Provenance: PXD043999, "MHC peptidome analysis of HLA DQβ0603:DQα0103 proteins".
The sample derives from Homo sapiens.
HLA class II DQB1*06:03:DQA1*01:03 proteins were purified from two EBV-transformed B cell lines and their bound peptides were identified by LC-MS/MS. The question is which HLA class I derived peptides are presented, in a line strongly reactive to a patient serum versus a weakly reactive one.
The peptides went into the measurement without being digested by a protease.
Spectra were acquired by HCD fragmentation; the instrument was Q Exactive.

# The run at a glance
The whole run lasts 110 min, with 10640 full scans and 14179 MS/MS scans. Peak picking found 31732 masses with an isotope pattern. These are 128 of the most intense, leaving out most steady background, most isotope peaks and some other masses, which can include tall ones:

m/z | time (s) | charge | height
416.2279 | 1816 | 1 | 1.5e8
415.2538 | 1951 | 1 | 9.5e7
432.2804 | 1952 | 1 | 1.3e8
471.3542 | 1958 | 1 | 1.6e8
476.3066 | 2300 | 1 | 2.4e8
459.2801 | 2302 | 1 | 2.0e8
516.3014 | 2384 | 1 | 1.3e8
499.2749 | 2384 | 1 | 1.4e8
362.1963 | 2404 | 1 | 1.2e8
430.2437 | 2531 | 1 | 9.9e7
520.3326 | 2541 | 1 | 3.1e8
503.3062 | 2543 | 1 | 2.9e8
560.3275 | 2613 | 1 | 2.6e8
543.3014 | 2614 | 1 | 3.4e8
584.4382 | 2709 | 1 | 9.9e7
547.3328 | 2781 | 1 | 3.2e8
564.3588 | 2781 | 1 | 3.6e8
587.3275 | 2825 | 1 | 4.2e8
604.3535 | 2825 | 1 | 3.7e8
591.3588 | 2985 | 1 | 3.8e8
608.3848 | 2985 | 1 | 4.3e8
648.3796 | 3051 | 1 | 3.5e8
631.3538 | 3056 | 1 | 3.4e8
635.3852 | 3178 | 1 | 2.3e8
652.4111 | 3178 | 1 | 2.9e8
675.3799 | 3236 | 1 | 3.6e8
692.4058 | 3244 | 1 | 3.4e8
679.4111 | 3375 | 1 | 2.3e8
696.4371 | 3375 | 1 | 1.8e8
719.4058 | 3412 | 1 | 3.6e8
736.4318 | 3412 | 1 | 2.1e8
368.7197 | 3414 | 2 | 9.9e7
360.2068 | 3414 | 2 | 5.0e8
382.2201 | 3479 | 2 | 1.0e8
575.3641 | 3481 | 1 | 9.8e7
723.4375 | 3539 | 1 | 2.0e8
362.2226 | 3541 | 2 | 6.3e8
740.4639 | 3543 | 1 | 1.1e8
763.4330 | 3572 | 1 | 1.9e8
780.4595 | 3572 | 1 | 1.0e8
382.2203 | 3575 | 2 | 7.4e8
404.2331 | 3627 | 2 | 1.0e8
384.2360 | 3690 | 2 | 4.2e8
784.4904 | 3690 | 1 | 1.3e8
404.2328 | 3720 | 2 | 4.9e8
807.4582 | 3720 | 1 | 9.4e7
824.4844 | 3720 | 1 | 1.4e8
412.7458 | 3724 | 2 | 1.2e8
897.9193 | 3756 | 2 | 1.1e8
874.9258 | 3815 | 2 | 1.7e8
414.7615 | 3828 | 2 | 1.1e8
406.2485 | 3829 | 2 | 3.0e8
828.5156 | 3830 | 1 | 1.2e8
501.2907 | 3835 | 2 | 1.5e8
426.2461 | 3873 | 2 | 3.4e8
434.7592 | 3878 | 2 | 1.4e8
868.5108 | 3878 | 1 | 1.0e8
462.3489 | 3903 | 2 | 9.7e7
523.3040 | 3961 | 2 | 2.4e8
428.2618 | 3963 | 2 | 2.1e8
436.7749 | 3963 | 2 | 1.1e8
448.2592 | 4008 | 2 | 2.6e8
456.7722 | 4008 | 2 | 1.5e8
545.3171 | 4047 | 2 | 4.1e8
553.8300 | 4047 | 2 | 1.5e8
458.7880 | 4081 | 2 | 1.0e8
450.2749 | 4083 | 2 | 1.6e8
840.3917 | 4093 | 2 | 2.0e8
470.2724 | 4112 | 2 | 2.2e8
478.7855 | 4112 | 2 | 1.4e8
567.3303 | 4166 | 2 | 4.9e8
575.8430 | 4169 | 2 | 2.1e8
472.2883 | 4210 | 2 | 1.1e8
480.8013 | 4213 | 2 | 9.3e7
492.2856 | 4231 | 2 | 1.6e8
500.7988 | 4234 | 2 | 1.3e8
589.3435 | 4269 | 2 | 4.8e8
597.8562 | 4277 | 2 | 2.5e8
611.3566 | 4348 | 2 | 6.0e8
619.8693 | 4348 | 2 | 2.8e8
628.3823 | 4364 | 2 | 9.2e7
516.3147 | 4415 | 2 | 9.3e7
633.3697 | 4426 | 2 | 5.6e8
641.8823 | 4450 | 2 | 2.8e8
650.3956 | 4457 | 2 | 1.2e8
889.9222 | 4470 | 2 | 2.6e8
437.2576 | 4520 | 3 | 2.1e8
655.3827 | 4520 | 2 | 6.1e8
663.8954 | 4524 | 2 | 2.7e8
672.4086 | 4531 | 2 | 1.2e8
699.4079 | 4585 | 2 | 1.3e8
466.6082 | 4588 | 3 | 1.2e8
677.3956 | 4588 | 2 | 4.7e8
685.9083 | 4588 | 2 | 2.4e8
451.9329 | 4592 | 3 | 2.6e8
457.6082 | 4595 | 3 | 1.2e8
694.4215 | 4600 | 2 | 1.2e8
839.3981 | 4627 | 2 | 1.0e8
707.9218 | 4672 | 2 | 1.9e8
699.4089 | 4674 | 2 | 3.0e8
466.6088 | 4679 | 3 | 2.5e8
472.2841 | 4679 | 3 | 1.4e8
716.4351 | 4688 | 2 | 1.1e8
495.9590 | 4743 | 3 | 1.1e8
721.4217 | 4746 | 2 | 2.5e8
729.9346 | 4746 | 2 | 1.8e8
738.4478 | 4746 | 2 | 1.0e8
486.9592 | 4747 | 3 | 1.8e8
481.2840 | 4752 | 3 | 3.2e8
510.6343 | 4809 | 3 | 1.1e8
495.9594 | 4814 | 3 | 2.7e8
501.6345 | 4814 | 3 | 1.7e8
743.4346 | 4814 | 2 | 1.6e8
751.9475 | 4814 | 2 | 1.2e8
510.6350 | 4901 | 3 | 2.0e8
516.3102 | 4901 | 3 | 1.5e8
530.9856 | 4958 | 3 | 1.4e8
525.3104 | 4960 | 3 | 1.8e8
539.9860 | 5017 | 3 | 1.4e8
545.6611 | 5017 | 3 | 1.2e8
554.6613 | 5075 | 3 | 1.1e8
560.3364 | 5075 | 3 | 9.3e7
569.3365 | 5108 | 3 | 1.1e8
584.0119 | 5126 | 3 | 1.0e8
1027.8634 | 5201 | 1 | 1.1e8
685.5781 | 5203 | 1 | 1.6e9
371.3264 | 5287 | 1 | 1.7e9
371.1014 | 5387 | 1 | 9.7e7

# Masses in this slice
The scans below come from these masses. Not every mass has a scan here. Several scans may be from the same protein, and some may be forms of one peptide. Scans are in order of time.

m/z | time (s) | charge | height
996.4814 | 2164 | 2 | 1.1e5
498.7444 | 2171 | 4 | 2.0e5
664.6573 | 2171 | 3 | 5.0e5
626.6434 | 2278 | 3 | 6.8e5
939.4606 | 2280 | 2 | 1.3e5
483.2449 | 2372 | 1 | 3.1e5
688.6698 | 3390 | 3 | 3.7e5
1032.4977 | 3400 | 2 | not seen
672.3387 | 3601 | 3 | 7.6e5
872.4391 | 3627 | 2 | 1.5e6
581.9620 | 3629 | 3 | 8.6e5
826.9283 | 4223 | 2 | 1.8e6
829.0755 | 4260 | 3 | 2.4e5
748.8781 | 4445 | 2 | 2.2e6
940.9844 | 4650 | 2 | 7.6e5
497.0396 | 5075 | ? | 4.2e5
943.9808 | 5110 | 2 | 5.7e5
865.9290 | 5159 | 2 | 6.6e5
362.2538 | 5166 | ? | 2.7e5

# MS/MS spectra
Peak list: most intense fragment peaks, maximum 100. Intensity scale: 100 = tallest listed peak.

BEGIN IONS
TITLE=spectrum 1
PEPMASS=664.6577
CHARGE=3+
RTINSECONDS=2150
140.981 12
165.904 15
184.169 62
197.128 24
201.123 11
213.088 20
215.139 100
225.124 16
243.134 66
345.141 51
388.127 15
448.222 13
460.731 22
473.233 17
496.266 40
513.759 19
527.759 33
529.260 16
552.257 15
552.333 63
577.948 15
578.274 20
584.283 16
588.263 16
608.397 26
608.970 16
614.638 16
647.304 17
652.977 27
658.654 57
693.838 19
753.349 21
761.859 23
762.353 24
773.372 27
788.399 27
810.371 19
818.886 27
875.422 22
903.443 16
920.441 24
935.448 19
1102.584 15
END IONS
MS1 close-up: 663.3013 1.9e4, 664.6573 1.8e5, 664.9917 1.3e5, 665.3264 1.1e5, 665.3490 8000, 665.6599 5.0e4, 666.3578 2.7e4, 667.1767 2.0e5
Potential peptides:
- ELLNHAQEHFGKDKPDN, probability 0.99
Protein: Serotransferrin (TF, Q29443, Bos taurus), a common contaminant
Marked peaks:
y3	345.141
y4	473.233
y5	588.263
y7	773.372
y8	920.441
y8²⁺	460.731
y9²⁺	529.260
y13²⁺	761.859
y14²⁺	818.886
y15²⁺	875.422
b2	243.134
b8	935.448
y13-NH3²⁺	753.349
y14-NH3²⁺	810.371
b2-H2O	225.124
b7-H2O	788.399
b9-H2O²⁺	527.759
b12-H2O²⁺	693.838
a2	215.139
prec-H2O³⁺	658.654
PD internal	213.088
FGKD internal	448.222

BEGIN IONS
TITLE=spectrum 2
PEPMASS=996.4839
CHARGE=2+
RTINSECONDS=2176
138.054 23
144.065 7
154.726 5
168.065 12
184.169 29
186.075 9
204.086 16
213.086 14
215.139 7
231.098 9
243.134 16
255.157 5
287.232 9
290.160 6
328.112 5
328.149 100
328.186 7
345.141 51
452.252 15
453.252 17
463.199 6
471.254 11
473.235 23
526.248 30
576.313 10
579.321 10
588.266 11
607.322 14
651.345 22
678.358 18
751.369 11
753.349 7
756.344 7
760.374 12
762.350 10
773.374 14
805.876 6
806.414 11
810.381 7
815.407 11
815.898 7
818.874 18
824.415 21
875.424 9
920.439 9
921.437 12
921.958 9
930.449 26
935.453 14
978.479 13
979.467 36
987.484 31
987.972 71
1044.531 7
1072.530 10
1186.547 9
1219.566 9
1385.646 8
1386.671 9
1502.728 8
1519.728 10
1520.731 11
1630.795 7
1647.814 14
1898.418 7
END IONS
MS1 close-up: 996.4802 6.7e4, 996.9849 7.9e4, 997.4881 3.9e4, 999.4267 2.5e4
Same neutral mass as scan 1, at another charge and at about the same time. Shared peaks include that scan's b8, y3, y4, y5, y7, y8, y14²⁺ and y15²⁺.
Potential peptides:
- ELLNHAQEHFGKDKPDN, probability 0.99
Protein: Serotransferrin (TF, Q29443, Bos taurus), a common contaminant
Marked peaks:
y3	345.141
y4	473.235
y5	588.266
y7	773.374
y8	920.439
y10	1186.547
y12	1385.646
y14²⁺	818.874
y15²⁺	875.424
b2	243.134
b5	607.322
b6	678.358
b7	806.414
b8	935.453
b9	1072.530
b10	1219.566
b13	1519.728
b13²⁺	760.374
b14	1647.814
b14²⁺	824.415
b16²⁺	930.449
y3-NH3	328.112
y7-NH3	756.344
y13-NH3²⁺	753.349
b4-H2O	452.252
b12-H2O	1386.671
b13-NH3	1502.728
b13-H2O²⁺	751.369
b14-NH3	1630.795
b14-H2O²⁺	815.407
b14-NH3²⁺	815.898
b16-H2O²⁺	921.437
b16-NH3²⁺	921.958
a2	215.139
a5	579.321
prec-H2O²⁺	987.484
prec-NH3²⁺	987.972
PD internal	213.086
b13 iso1	1520.731

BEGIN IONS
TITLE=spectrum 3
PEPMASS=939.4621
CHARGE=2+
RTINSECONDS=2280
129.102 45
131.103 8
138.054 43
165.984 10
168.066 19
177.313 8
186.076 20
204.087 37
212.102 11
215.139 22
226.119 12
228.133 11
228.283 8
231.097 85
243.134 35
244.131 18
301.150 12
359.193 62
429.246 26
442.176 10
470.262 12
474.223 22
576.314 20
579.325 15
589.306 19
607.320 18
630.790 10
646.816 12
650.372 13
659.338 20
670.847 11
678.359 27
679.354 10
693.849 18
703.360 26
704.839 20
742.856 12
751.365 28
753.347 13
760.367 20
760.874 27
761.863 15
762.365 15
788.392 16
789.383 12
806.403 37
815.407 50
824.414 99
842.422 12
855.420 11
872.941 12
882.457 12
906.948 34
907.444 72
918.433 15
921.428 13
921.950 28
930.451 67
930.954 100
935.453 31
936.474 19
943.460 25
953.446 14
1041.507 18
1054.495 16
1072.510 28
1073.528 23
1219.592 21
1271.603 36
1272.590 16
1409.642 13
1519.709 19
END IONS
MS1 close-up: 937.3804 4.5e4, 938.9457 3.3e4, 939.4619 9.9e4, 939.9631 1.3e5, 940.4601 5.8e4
Compared with scan 1, the neutral mass is about 114.04 Da lighter. The peaks in common include scan 1's b2 and b8. Moved by the same mass, divided by the ion's charge: that scan's y3 to 231.097 (y2 here), y4 to 359.193 (y3 here), y5 to 474.223 (y4 here), y7 to 659.338 (y6 here), y13²⁺ to 704.839 (y12²⁺ here).
Potential peptides:
- ELLNHAQEHFGKDKPD, probability 0.99
Protein: Serotransferrin (TF, Q29443, Bos taurus), a common contaminant
Marked peaks:
y2	231.097
y3	359.193
y4	474.223
y6	659.338
y8	943.460
y11	1271.603
y12²⁺	704.839
y13²⁺	761.863
b2	243.134
b4	470.262
b5	607.320
b6	678.359
b7	806.403
b8	935.453
b9	1072.510
b10	1219.592
b13	1519.709
b13²⁺	760.367
b14²⁺	824.414
b15²⁺	872.941
y13-NH3²⁺	753.347
b5-H2O	589.306
b7-H2O	788.392
b7-NH3	789.383
b8-NH3	918.433
b9-H2O	1054.495
b12-H2O²⁺	693.849
b13-H2O²⁺	751.365
b14-H2O²⁺	815.407
a2	215.139
a5	579.325
prec-H2O²⁺	930.451
prec-NH3²⁺	930.954
LN internal	228.133
KD internal	244.131
GKD internal	301.150
GKDK internal	429.246
b13²⁺ iso1	760.874
y13²⁺ iso1	762.365

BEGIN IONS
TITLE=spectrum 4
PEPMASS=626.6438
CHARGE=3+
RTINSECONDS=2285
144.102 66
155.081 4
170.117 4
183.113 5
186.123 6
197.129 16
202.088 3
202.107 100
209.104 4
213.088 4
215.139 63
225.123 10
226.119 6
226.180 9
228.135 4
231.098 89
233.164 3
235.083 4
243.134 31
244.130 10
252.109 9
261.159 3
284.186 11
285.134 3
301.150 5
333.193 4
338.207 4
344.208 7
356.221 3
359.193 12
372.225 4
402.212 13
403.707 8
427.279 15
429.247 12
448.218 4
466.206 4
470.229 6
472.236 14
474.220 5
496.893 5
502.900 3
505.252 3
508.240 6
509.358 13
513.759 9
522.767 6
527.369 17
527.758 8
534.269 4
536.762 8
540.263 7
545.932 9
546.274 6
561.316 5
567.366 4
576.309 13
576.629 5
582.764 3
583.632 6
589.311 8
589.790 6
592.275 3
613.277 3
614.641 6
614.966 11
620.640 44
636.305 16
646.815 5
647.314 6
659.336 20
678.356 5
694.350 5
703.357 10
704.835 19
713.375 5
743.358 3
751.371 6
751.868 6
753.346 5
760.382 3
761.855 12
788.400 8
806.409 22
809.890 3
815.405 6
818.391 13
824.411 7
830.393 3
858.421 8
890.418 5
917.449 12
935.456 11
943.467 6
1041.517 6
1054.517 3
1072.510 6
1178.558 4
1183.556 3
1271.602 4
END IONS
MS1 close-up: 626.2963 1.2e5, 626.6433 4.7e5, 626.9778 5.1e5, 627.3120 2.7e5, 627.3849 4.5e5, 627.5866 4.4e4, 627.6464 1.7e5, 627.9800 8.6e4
The same neutral mass as scan 3, in a different charge state and at about the same time. The peaks in common include that scan's y2, y3, y4, y6, y8, y11, y12²⁺ and y13²⁺.
Potential peptides:
- ELLNHAQEHFGKDKPD, probability 0.99
Protein: Serotransferrin (TF, Q29443, Bos taurus), a common contaminant
Marked peaks:
y2	231.098
y3	359.193
y4	474.220
y6	659.336
y8	943.467
y8²⁺	472.236
y11	1271.602
y11²⁺	636.305
y12²⁺	704.835
y13²⁺	761.855
y13³⁺	508.240
y14²⁺	818.391
y14³⁺	545.932
y15³⁺	583.632
b2	243.134
b3	356.221
b6	678.356
b7	806.409
b7²⁺	403.707
b8	935.456
b9	1072.510
b9²⁺	536.762
b14²⁺	824.411
y2-H2O	213.088
y10-NH3²⁺	592.275
y13-NH3²⁺	753.346
y14-NH3²⁺	809.890
b2-H2O	225.123
b3-H2O	338.207
b5-H2O	589.311
b7-H2O	788.400
b8-H2O	917.449
b9-H2O	1054.517
b9-H2O²⁺	527.758
b12-NH3²⁺	694.350
b13-H2O²⁺	751.371
b14-H2O²⁺	815.405
a2	215.139
prec-H2O³⁺	620.640
GK internal	186.123
HA internal	209.104
LN internal	228.135
KD internal	244.130
NH internal	252.109
HF internal	285.134
GKD internal	301.150
FGK internal	333.193
KDK internal	372.225
GKDK internal	429.247
FGKD internal	448.218
HAQE internal	466.206
b13-H2O²⁺ iso1	751.868

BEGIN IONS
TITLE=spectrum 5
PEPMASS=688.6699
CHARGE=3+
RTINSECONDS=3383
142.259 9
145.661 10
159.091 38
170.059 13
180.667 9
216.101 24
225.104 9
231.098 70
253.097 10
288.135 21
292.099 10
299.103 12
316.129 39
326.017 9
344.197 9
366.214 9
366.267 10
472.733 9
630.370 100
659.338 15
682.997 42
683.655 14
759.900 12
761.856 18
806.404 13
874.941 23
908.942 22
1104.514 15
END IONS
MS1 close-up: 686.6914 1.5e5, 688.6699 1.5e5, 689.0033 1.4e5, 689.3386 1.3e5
Compared with scan 3, the neutral mass is about 186.08 Da heavier. Shared peaks include that scan's y2, y6 and y13²⁺.
Potential peptides:
- WELLNHAQEHFGKDKPD, probability 0.90
Protein: Serotransferrin (TF, Q29443, Bos taurus), a common contaminant
Marked peaks:
y2	231.098
y6	659.338
y7	806.404
y13²⁺	761.856
y15²⁺	874.941
b2	316.129
b9-NH3	1104.514
b15-NH3²⁺	908.942
a2	288.135
prec-NH3³⁺	682.997
Imm-W	159.091

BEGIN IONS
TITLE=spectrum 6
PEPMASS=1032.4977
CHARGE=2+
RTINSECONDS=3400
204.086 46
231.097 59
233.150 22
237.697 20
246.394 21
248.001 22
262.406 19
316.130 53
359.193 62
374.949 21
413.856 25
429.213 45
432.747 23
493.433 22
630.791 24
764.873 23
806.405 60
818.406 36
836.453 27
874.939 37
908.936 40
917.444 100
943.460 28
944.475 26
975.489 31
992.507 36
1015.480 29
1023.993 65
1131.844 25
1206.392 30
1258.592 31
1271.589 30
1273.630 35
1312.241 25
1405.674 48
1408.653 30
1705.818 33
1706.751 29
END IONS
Same neutral mass as scan 5, in a different charge state and at about the same time. Shared peaks include scan 5's b2, y2, y7 and y15²⁺.
Potential peptides:
- WELLNHAQEHFGKDKPD, probability 0.99
Protein: Serotransferrin (TF, Q29443, Bos taurus), a common contaminant
Marked peaks:
y2	231.097
y3	359.193
y7	806.405
y8	943.460
y11	1271.589
y12	1408.653
y14²⁺	818.406
y15²⁺	874.939
b2	316.130
b3	429.213
b8	992.507
b10	1258.592
b11	1405.674
b14	1705.818
b15²⁺	917.444
b15-NH3²⁺	908.936
prec-NH3²⁺	1023.993

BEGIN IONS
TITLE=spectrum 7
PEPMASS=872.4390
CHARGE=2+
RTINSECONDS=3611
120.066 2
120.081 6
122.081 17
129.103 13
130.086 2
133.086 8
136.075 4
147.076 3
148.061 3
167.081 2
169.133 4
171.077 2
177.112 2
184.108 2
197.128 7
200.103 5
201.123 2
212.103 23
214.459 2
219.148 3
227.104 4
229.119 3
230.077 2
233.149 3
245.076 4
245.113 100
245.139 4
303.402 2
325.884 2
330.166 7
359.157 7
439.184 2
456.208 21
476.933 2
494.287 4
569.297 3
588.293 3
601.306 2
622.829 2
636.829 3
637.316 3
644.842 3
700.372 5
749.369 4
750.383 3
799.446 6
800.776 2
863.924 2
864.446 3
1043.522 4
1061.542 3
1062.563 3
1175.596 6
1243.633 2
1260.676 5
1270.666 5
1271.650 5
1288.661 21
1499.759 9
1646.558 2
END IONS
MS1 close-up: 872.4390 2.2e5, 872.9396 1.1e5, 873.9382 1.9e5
Potential peptides:
- FVKHSTVFDNLPNPE, probability 0.99
Protein: Serotransferrin (TF, Q29443, Bos taurus), a common contaminant
Marked peaks:
y1	148.061
y2	245.113
y3	359.157
y4	456.208
y5	569.297
y13²⁺	749.369
b6	700.372
b7	799.446
b9	1061.542
b10	1175.596
b10²⁺	588.293
b11	1288.661
b11²⁺	644.842
b13	1499.759
b13²⁺	750.383
y2-H2O	227.104
y4-NH3	439.184
b4-H2O	494.287
b9-H2O	1043.522
b11-H2O	1270.666
b11-NH3	1271.650
a2	219.148
a11	1260.676
prec-NH3²⁺	863.924
PN-CO internal	184.108
TV internal	201.123
PN internal	212.103
DN internal	230.077
Imm-F	120.081

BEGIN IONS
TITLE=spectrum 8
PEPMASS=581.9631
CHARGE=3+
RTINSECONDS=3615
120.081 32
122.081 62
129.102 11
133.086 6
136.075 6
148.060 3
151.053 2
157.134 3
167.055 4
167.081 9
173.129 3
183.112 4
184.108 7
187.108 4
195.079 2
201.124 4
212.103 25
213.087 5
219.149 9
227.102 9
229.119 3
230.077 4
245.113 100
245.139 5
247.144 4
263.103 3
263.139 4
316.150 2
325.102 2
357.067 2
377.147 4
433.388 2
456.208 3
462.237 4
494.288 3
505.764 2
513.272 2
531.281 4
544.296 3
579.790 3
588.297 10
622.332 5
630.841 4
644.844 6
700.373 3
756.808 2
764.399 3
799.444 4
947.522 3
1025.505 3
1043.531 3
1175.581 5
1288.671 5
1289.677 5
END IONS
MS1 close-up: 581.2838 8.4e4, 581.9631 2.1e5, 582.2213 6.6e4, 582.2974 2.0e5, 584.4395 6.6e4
Same neutral mass as scan 7, at another charge and at about the same time. Recurring here: scan 7's b7, b10, b10²⁺, b11, b11²⁺, y1, y2 and y4.
Potential peptides:
- FVKHSTVFDNLPNPE, probability 0.99
Protein: Serotransferrin (TF, Q29443, Bos taurus), a common contaminant
Marked peaks:
y1	148.060
y2	245.113
y4	456.208
b2	247.144
b6	700.373
b7	799.444
b9²⁺	531.281
b10	1175.581
b10²⁺	588.297
b11	1288.671
b11²⁺	644.844
y2-H2O	227.102
b4-H2O	494.288
b9-H2O	1043.531
b10-NH3²⁺	579.790
a2	219.149
TV-CO internal	173.129
TV-H2O internal	183.112
PN-CO internal	184.108
TV internal	201.124
PN internal	212.103
DN internal	230.077
FD internal	263.103
FDN internal	377.147
Imm-F	120.081
b11 iso1	1289.677

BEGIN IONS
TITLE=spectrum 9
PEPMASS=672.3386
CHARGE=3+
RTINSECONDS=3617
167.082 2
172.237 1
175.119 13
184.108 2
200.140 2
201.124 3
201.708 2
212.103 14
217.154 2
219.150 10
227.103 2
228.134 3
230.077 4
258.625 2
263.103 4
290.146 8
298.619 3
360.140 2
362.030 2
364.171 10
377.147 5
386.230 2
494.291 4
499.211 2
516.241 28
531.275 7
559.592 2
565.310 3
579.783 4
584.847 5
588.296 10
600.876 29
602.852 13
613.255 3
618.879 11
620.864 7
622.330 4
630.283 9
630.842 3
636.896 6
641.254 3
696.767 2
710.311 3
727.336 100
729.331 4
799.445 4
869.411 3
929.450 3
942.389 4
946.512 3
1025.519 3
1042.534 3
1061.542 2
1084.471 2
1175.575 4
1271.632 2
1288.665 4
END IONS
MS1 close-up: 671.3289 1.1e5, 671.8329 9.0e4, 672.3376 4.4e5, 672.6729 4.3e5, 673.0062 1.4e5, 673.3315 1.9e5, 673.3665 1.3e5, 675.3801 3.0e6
Compared with scan 8, the neutral mass is about 271.13 Da heavier. The peaks in common include that scan's b7, b9²⁺, b10, b10²⁺ and b11. Shifted by that mass: that scan's y2 to 516.241 (y4 here), y4 to 727.336 (y6 here).
Potential peptides:
- FVKHSTVFDNLPNPEDR, probability 0.99
Protein: Serotransferrin (TF, Q29443, Bos taurus), a common contaminant
Marked peaks:
y1	175.119
y2	290.146
y4	516.241
y4²⁺	258.625
y5	630.283
y6	727.336
y6²⁺	364.171
b7	799.445
b8	946.512
b9	1061.542
b9²⁺	531.275
b10	1175.575
b10²⁺	588.296
b11	1288.665
y4-NH3	499.211
y5-NH3	613.255
y6-NH3	710.311
b4-H2O	494.291
b10-NH3²⁺	579.783
b11-NH3	1271.632
a2	219.150
PN-CO internal	184.108
NL-CO internal	200.140
TV internal	201.124
PN internal	212.103
PE internal	227.103
NL internal	228.134
DN internal	230.077
FD internal	263.103
FDN internal	377.147

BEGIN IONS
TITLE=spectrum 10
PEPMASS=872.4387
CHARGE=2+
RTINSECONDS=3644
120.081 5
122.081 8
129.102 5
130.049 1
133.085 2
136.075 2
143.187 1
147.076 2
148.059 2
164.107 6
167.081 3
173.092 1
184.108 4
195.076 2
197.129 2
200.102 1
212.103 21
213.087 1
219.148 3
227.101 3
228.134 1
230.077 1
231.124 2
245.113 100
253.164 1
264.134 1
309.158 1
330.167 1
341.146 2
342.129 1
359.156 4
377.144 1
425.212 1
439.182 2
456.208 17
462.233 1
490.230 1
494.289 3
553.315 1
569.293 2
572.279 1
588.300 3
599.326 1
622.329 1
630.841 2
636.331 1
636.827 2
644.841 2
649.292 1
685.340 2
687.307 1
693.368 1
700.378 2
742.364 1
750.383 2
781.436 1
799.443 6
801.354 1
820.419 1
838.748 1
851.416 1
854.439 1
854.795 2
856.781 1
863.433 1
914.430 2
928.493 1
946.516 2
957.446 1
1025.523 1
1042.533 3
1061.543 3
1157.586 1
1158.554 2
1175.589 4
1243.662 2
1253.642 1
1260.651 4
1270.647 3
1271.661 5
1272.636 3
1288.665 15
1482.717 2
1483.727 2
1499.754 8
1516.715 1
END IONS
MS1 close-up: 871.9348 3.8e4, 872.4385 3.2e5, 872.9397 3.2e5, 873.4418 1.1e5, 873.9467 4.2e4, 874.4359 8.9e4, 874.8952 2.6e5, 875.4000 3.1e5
Same precursor as scan 7. Recurring here: that scan's b11²⁺, b13, b13²⁺, y1, y2, y3, y4 and y5.
Potential peptides:
- FVKHSTVFDNLPNPE, probability 0.99
Protein: Serotransferrin (TF, Q29443, Bos taurus), a common contaminant
Marked peaks:
y1	148.059
y2	245.113
y3	359.156
y4	456.208
y5	569.293
b5	599.326
b6	700.378
b7	799.443
b8	946.516
b9	1061.543
b10	1175.589
b10²⁺	588.300
b11	1288.665
b11²⁺	644.841
b12²⁺	693.368
b13	1499.754
b13²⁺	750.383
y1-H2O	130.049
y2-H2O	227.101
y3-H2O	341.146
y3-NH3	342.129
y4-NH3	439.182
b4-H2O	494.289
b7-H2O	781.436
b8-H2O	928.493
b10-H2O	1157.586
b10-NH3	1158.554
b11-H2O	1270.647
b11-NH3	1271.661
b11-NH3²⁺	636.331
b13-NH3	1482.717
a2	219.148
prec-H2O²⁺	863.433
PN-CO internal	184.108
PN internal	212.103
NL internal	228.134
DN internal	230.077
PNP internal	309.158
FDN internal	377.144
HSTV internal	425.212
FDNL internal	490.230
Imm-F	120.081
b13-NH3 iso1	1483.727

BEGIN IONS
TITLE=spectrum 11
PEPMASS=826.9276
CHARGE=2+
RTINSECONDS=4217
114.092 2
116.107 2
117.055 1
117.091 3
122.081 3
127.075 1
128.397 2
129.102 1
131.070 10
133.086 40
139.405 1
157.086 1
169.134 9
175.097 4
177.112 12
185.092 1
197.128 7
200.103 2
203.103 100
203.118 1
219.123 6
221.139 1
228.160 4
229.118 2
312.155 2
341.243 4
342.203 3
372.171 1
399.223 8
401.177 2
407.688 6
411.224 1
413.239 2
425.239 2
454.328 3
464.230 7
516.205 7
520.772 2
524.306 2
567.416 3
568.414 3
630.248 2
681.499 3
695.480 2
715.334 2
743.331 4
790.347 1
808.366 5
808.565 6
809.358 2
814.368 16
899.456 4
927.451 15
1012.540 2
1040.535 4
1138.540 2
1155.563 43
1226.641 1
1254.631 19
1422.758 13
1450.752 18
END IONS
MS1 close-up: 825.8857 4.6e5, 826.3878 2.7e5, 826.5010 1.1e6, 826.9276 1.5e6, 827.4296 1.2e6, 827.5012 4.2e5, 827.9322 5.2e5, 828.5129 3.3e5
Potential peptides:
- REDDNIAIIDVPVPS, probability 0.99
Protein: Integral membrane protein 2A (ITM2A, O43736)
Marked peaks:
y2	203.103
y4	399.223
b3	401.177
b4	516.205
b5	630.248
b6	743.331
b7	814.368
b7²⁺	407.688
b8	927.451
b8²⁺	464.230
b9	1040.535
b9²⁺	520.772
b10	1155.563
b11	1254.631
b13	1450.752
y2-H2O	185.092
b10-NH3	1138.540
a6	715.334
a8	899.456
a9	1012.540
a11	1226.641
a13	1422.758
VP-CO internal	169.134
VP internal	197.128
ID internal	229.118
DVP internal	312.155
IID internal	342.203
DVPV internal	411.224
AIID internal	413.239
IDVP internal	425.239

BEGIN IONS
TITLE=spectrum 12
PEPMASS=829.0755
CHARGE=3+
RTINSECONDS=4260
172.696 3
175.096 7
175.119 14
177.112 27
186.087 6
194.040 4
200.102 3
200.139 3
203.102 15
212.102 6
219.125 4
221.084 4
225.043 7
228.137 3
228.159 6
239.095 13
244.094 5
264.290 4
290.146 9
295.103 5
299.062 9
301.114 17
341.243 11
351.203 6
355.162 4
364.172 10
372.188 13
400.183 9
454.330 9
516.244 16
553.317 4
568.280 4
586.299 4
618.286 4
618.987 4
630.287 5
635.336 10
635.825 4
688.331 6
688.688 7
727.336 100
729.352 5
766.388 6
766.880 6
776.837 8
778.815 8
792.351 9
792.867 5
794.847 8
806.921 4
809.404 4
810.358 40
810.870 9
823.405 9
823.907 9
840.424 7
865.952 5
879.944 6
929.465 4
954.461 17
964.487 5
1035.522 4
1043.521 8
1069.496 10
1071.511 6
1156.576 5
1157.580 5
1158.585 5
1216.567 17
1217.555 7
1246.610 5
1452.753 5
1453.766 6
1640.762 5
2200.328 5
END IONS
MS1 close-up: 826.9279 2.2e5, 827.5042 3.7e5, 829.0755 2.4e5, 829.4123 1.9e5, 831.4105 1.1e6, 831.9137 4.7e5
Relative to scan 9, the neutral mass is about 470.21 Da heavier. The peaks in common include that scan's y1, y2, y4, y5, y6 and y6²⁺. Shifted by that mass, divided by the ion's charge: that scan's b9²⁺ to 766.388 (b15²⁺ here), b10²⁺ to 823.405 (b16²⁺ here).
Potential peptides:
- GAGDVAFVKHSTVFDNLPNPEDR, probability 0.99
Protein: Serotransferrin (TF, Q29443, Bos taurus), a common contaminant
Marked peaks:
y1	175.119
y2	290.146
y4	516.244
y5	630.287
y6	727.336
y6²⁺	364.172
y7	840.424
y8	954.461
y9	1069.496
y10	1216.567
y14	1640.762
y18²⁺	1043.521
b3	186.087
b4	301.114
b5	400.183
b7	618.286
b13²⁺	635.336
b15²⁺	766.388
b16²⁺	823.405
b17²⁺	879.944
y6-H2O²⁺	355.162
b10-H2O	964.487
a5	372.188
PN internal	212.102
AGD internal	244.094
b16²⁺ iso1	823.907

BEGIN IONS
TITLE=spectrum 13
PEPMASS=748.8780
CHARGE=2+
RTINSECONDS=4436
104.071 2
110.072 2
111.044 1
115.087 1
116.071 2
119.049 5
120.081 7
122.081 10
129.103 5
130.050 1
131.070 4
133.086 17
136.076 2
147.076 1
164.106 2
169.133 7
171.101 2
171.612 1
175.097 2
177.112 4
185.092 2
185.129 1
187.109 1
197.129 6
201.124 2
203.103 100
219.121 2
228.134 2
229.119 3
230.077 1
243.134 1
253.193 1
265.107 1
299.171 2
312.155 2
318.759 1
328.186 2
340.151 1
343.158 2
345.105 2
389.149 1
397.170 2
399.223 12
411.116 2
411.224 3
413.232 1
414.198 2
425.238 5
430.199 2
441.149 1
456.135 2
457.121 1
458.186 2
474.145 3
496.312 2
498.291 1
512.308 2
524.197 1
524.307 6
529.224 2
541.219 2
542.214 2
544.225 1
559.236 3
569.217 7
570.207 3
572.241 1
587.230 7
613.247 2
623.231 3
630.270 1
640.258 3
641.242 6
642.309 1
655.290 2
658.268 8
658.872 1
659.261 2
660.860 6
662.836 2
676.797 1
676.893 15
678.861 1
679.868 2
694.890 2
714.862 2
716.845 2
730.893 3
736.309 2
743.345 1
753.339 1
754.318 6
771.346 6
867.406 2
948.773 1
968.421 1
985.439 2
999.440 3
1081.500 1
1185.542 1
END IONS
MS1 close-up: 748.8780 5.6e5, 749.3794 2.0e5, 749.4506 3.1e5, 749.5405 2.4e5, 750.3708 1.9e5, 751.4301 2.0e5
Compared with scan 11, the neutral mass is about 156.10 Da lighter. Recurring here: scan 11's y2 and y4. Moved by the same mass: that scan's b5 to 474.145 (b4 here), b6 to 587.230 (b5 here), b7 to 658.268 (b6 here), b8 to 771.346 (b7 here).
Potential peptides:
- EDDNIAIIDVPVPS, probability 0.99
Protein: Integral membrane protein 2A (ITM2A, O43736)
Marked peaks:
y2	203.103
y4	399.223
y5	498.291
b4	474.145
b5	587.230
b6	658.268
b7	771.346
y2-H2O	185.092
b4-H2O	456.135
b4-NH3	457.121
b5-H2O	569.217
b5-NH3	570.207
b6-H2O	640.258
b6-NH3	641.242
b7-H2O	753.339
b7-NH3	754.318
b8-NH3	867.406
b10-NH3	1081.500
a5	559.236
a6	630.270
VP-CO internal	169.133
IA internal	185.129
VP internal	197.129
ID-CO internal	201.124
NI internal	228.134
ID internal	229.119
DN internal	230.077
NIA internal	299.171
DVP internal	312.155
IDV internal	328.186
DNI internal	343.158
DDN internal	345.105
DVPV internal	411.224
DNIA internal	414.198
IDVP internal	425.238
DDNI internal	458.186

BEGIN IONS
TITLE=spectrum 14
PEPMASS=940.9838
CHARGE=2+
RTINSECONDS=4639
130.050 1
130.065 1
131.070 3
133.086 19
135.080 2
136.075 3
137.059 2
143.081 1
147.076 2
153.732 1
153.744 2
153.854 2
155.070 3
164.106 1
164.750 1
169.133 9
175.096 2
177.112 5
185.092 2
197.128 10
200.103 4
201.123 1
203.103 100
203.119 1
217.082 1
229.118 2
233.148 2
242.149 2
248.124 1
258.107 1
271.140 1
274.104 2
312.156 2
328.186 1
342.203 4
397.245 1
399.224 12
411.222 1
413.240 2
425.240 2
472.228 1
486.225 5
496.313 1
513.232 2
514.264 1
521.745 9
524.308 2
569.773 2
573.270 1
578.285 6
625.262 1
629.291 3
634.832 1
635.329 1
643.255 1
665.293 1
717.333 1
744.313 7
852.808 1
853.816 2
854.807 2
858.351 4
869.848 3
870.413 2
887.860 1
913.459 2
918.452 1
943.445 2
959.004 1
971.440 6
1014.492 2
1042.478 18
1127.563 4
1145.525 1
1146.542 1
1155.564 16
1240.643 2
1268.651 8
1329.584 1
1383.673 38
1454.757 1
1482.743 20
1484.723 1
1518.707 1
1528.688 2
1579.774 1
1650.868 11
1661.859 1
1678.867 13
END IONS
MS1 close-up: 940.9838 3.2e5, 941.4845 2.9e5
Against scan 11, the neutral mass is about 228.11 Da heavier. Shared peaks include scan 11's y2 and y4. Moved by the same mass: scan 11's b3 to 629.291 (b5 here), b4 to 744.313 (b6 here), b5 to 858.351 (b7 here), b6 to 971.440 (b8 here), b7 to 1042.478 (b9 here).
Potential peptides:
- DIREDDNIAIIDVPVPS, probability 0.99
Protein: Integral membrane protein 2A (ITM2A, O43736)
Marked peaks:
y2	203.103
y4	399.224
b2	229.118
b4	514.264
b5	629.291
b6	744.313
b7	858.351
b8	971.440
b8²⁺	486.225
b9	1042.478
b9²⁺	521.745
b10	1155.564
b10²⁺	578.285
b11	1268.651
b11²⁺	634.832
b12	1383.673
b13	1482.743
b14	1579.774
b15	1678.867
y2-H2O	185.092
b9-NH3²⁺	513.232
b10-NH3²⁺	569.773
b15-NH3	1661.859
a2	201.123
a8	943.445
a9	1014.492
a10	1127.563
a13	1454.757
a15	1650.868
VP-CO internal	169.133
VP internal	197.128
DVP internal	312.156
IDV internal	328.186
IID internal	342.203
DVPV internal	411.222
AIID internal	413.240
IDVP internal	425.240
b11²⁺ iso1	635.329

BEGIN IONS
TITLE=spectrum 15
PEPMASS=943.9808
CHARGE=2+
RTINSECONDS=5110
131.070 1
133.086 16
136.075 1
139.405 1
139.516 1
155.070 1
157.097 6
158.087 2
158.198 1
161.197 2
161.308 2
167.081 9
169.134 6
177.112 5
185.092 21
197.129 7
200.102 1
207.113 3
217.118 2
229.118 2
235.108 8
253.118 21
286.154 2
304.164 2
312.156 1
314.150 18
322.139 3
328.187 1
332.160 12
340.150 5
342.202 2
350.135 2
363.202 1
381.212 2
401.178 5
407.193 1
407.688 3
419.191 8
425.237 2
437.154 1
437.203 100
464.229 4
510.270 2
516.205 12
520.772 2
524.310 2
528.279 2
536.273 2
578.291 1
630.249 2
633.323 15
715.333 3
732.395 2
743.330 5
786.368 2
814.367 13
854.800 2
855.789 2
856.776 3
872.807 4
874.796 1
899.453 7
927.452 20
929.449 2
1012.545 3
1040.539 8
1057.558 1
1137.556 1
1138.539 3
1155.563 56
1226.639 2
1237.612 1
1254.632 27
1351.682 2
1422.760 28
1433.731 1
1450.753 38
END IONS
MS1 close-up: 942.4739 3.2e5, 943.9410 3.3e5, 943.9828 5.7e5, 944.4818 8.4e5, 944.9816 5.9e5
Compared with scan 11, this peptide measures about 234.11 Da heavier. Recurring here: that scan's b7, b8, b8²⁺, b9, b9²⁺, b10, b11 and b13. Shifted by that mass: scan 11's y2 to 437.203 (y4 here), y4 to 633.323 (y6 here).
Potential peptides:
- REDDNIAIIDVPVPSFS, probability 0.99
Protein: Integral membrane protein 2A (ITM2A, O43736)
Marked peaks:
y2	253.118
y3	340.150
y4	437.203
y5	536.273
y6	633.323
y7	732.395
b2	286.154
b3	401.178
b4	516.205
b5	630.249
b6	743.330
b7	814.367
b8	927.452
b8²⁺	464.229
b9	1040.539
b9²⁺	520.772
b10	1155.563
b10²⁺	578.291
b11	1254.632
b12	1351.682
b13	1450.753
y2-H2O	235.108
y3-H2O	322.139
y4-H2O	419.191
b10-H2O	1137.556
b10-NH3	1138.539
b11-NH3	1237.612
b13-NH3	1433.731
a6	715.333
a7	786.368
a8	899.453
a9	1012.545
a11	1226.639
a13	1422.760
PS-CO internal	157.097
PS-H2O internal	167.081
VP-CO internal	169.134
PS internal	185.092
VP internal	197.129
ID internal	229.118
DVP internal	312.156
PSF-H2O internal	314.150
IDV internal	328.187
PSF internal	332.160
IID internal	342.202
PVPS internal	381.212
IDVP internal	425.237
PVPSF internal	528.279

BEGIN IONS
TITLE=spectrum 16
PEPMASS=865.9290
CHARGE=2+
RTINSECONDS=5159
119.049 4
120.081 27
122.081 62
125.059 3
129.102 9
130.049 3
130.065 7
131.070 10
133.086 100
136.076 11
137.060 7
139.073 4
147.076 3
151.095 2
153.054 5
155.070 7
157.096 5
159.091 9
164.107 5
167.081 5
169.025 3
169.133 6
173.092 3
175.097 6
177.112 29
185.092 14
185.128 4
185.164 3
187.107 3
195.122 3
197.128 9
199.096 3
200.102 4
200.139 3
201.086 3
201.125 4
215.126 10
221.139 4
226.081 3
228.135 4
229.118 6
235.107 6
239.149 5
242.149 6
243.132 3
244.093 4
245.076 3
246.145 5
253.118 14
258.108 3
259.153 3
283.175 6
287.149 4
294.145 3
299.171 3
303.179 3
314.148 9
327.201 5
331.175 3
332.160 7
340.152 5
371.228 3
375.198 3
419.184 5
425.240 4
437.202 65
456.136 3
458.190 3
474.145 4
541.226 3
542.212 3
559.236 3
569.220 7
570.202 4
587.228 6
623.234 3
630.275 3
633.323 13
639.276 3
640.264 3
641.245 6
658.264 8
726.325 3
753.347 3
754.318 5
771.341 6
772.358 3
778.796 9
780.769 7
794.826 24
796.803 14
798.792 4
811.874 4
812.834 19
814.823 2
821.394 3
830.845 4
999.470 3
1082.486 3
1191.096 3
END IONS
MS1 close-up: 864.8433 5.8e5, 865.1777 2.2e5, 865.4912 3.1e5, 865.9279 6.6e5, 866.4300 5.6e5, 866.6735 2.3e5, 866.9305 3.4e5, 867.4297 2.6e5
Relative to scan 15, this peptide measures about 156.10 Da lighter. The peaks in common include scan 15's y2, y3, y4 and y6. Shifted by that mass: that scan's b3 to 245.076 (b2 here), b5 to 474.145 (b4 here), b6 to 587.228 (b5 here), b7 to 658.264 (b6 here), b8 to 771.341 (b7 here).
Potential peptides:
- EDDNIAIIDVPVPSFS, probability 0.99
Protein: Integral membrane protein 2A (ITM2A, O43736)
Marked peaks:
y2	253.118
y3	340.152
y4	437.202
y6	633.323
b2	245.076
b4	474.145
b5	587.228
b6	658.264
b7	771.341
b9	999.470
y2-H2O	235.107
b4-H2O	456.136
b5-H2O	569.220
b5-NH3	570.202
b6-H2O	640.264
b6-NH3	641.245
b7-H2O	753.347
b7-NH3	754.318
a5	559.236
a6	630.275
NIA internal	299.171
PSF-H2O internal	314.148
PSF internal	332.160
IDVP internal	425.240
DDNI internal	458.190
Imm-F	120.081

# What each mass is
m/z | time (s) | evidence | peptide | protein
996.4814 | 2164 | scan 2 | ELLNHAQEHFGKDKPDN | TF of Bos taurus, a contaminant
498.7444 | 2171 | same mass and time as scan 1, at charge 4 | ELLNHAQEHFGKDKPDN | TF of Bos taurus, a contaminant
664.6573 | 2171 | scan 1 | ELLNHAQEHFGKDKPDN | TF of Bos taurus, a contaminant
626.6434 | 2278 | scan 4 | ELLNHAQEHFGKDKPD | TF of Bos taurus, a contaminant
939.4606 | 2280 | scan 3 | ELLNHAQEHFGKDKPD | TF of Bos taurus, a contaminant
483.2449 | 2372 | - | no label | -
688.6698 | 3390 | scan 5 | WELLNHAQEHFGKDKPD | TF of Bos taurus, a contaminant
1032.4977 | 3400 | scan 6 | WELLNHAQEHFGKDKPD | TF of Bos taurus, a contaminant
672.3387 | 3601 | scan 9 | FVKHSTVFDNLPNPEDR | TF of Bos taurus, a contaminant
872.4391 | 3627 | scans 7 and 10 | FVKHSTVFDNLPNPE | TF of Bos taurus, a contaminant
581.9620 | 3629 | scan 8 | FVKHSTVFDNLPNPE | TF of Bos taurus, a contaminant
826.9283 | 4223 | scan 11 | REDDNIAIIDVPVPS | ITM2A
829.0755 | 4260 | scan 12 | GAGDVAFVKHSTVFDNLPNPEDR | TF of Bos taurus, a contaminant
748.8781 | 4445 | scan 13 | EDDNIAIIDVPVPS | ITM2A
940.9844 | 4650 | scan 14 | DIREDDNIAIIDVPVPS | ITM2A
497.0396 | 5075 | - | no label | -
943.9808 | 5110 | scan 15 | REDDNIAIIDVPVPSFS | ITM2A
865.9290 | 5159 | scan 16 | EDDNIAIIDVPVPSFS | ITM2A
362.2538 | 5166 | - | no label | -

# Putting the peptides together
- Scans 1, 2, 3, 4, 5, 6, 7, 8, 9, 10 and 12: 6 peptides of Serotransferrin (TF, Q29443, Bos taurus), a common contaminant. These scans cover residues 221-243 and 287-304 of its 704 residues.
- Scans 11, 13, 14, 15 and 16: 5 peptides of Integral membrane protein 2A (ITM2A, O43736). These scans cover residues 116-134 of its 263 residues.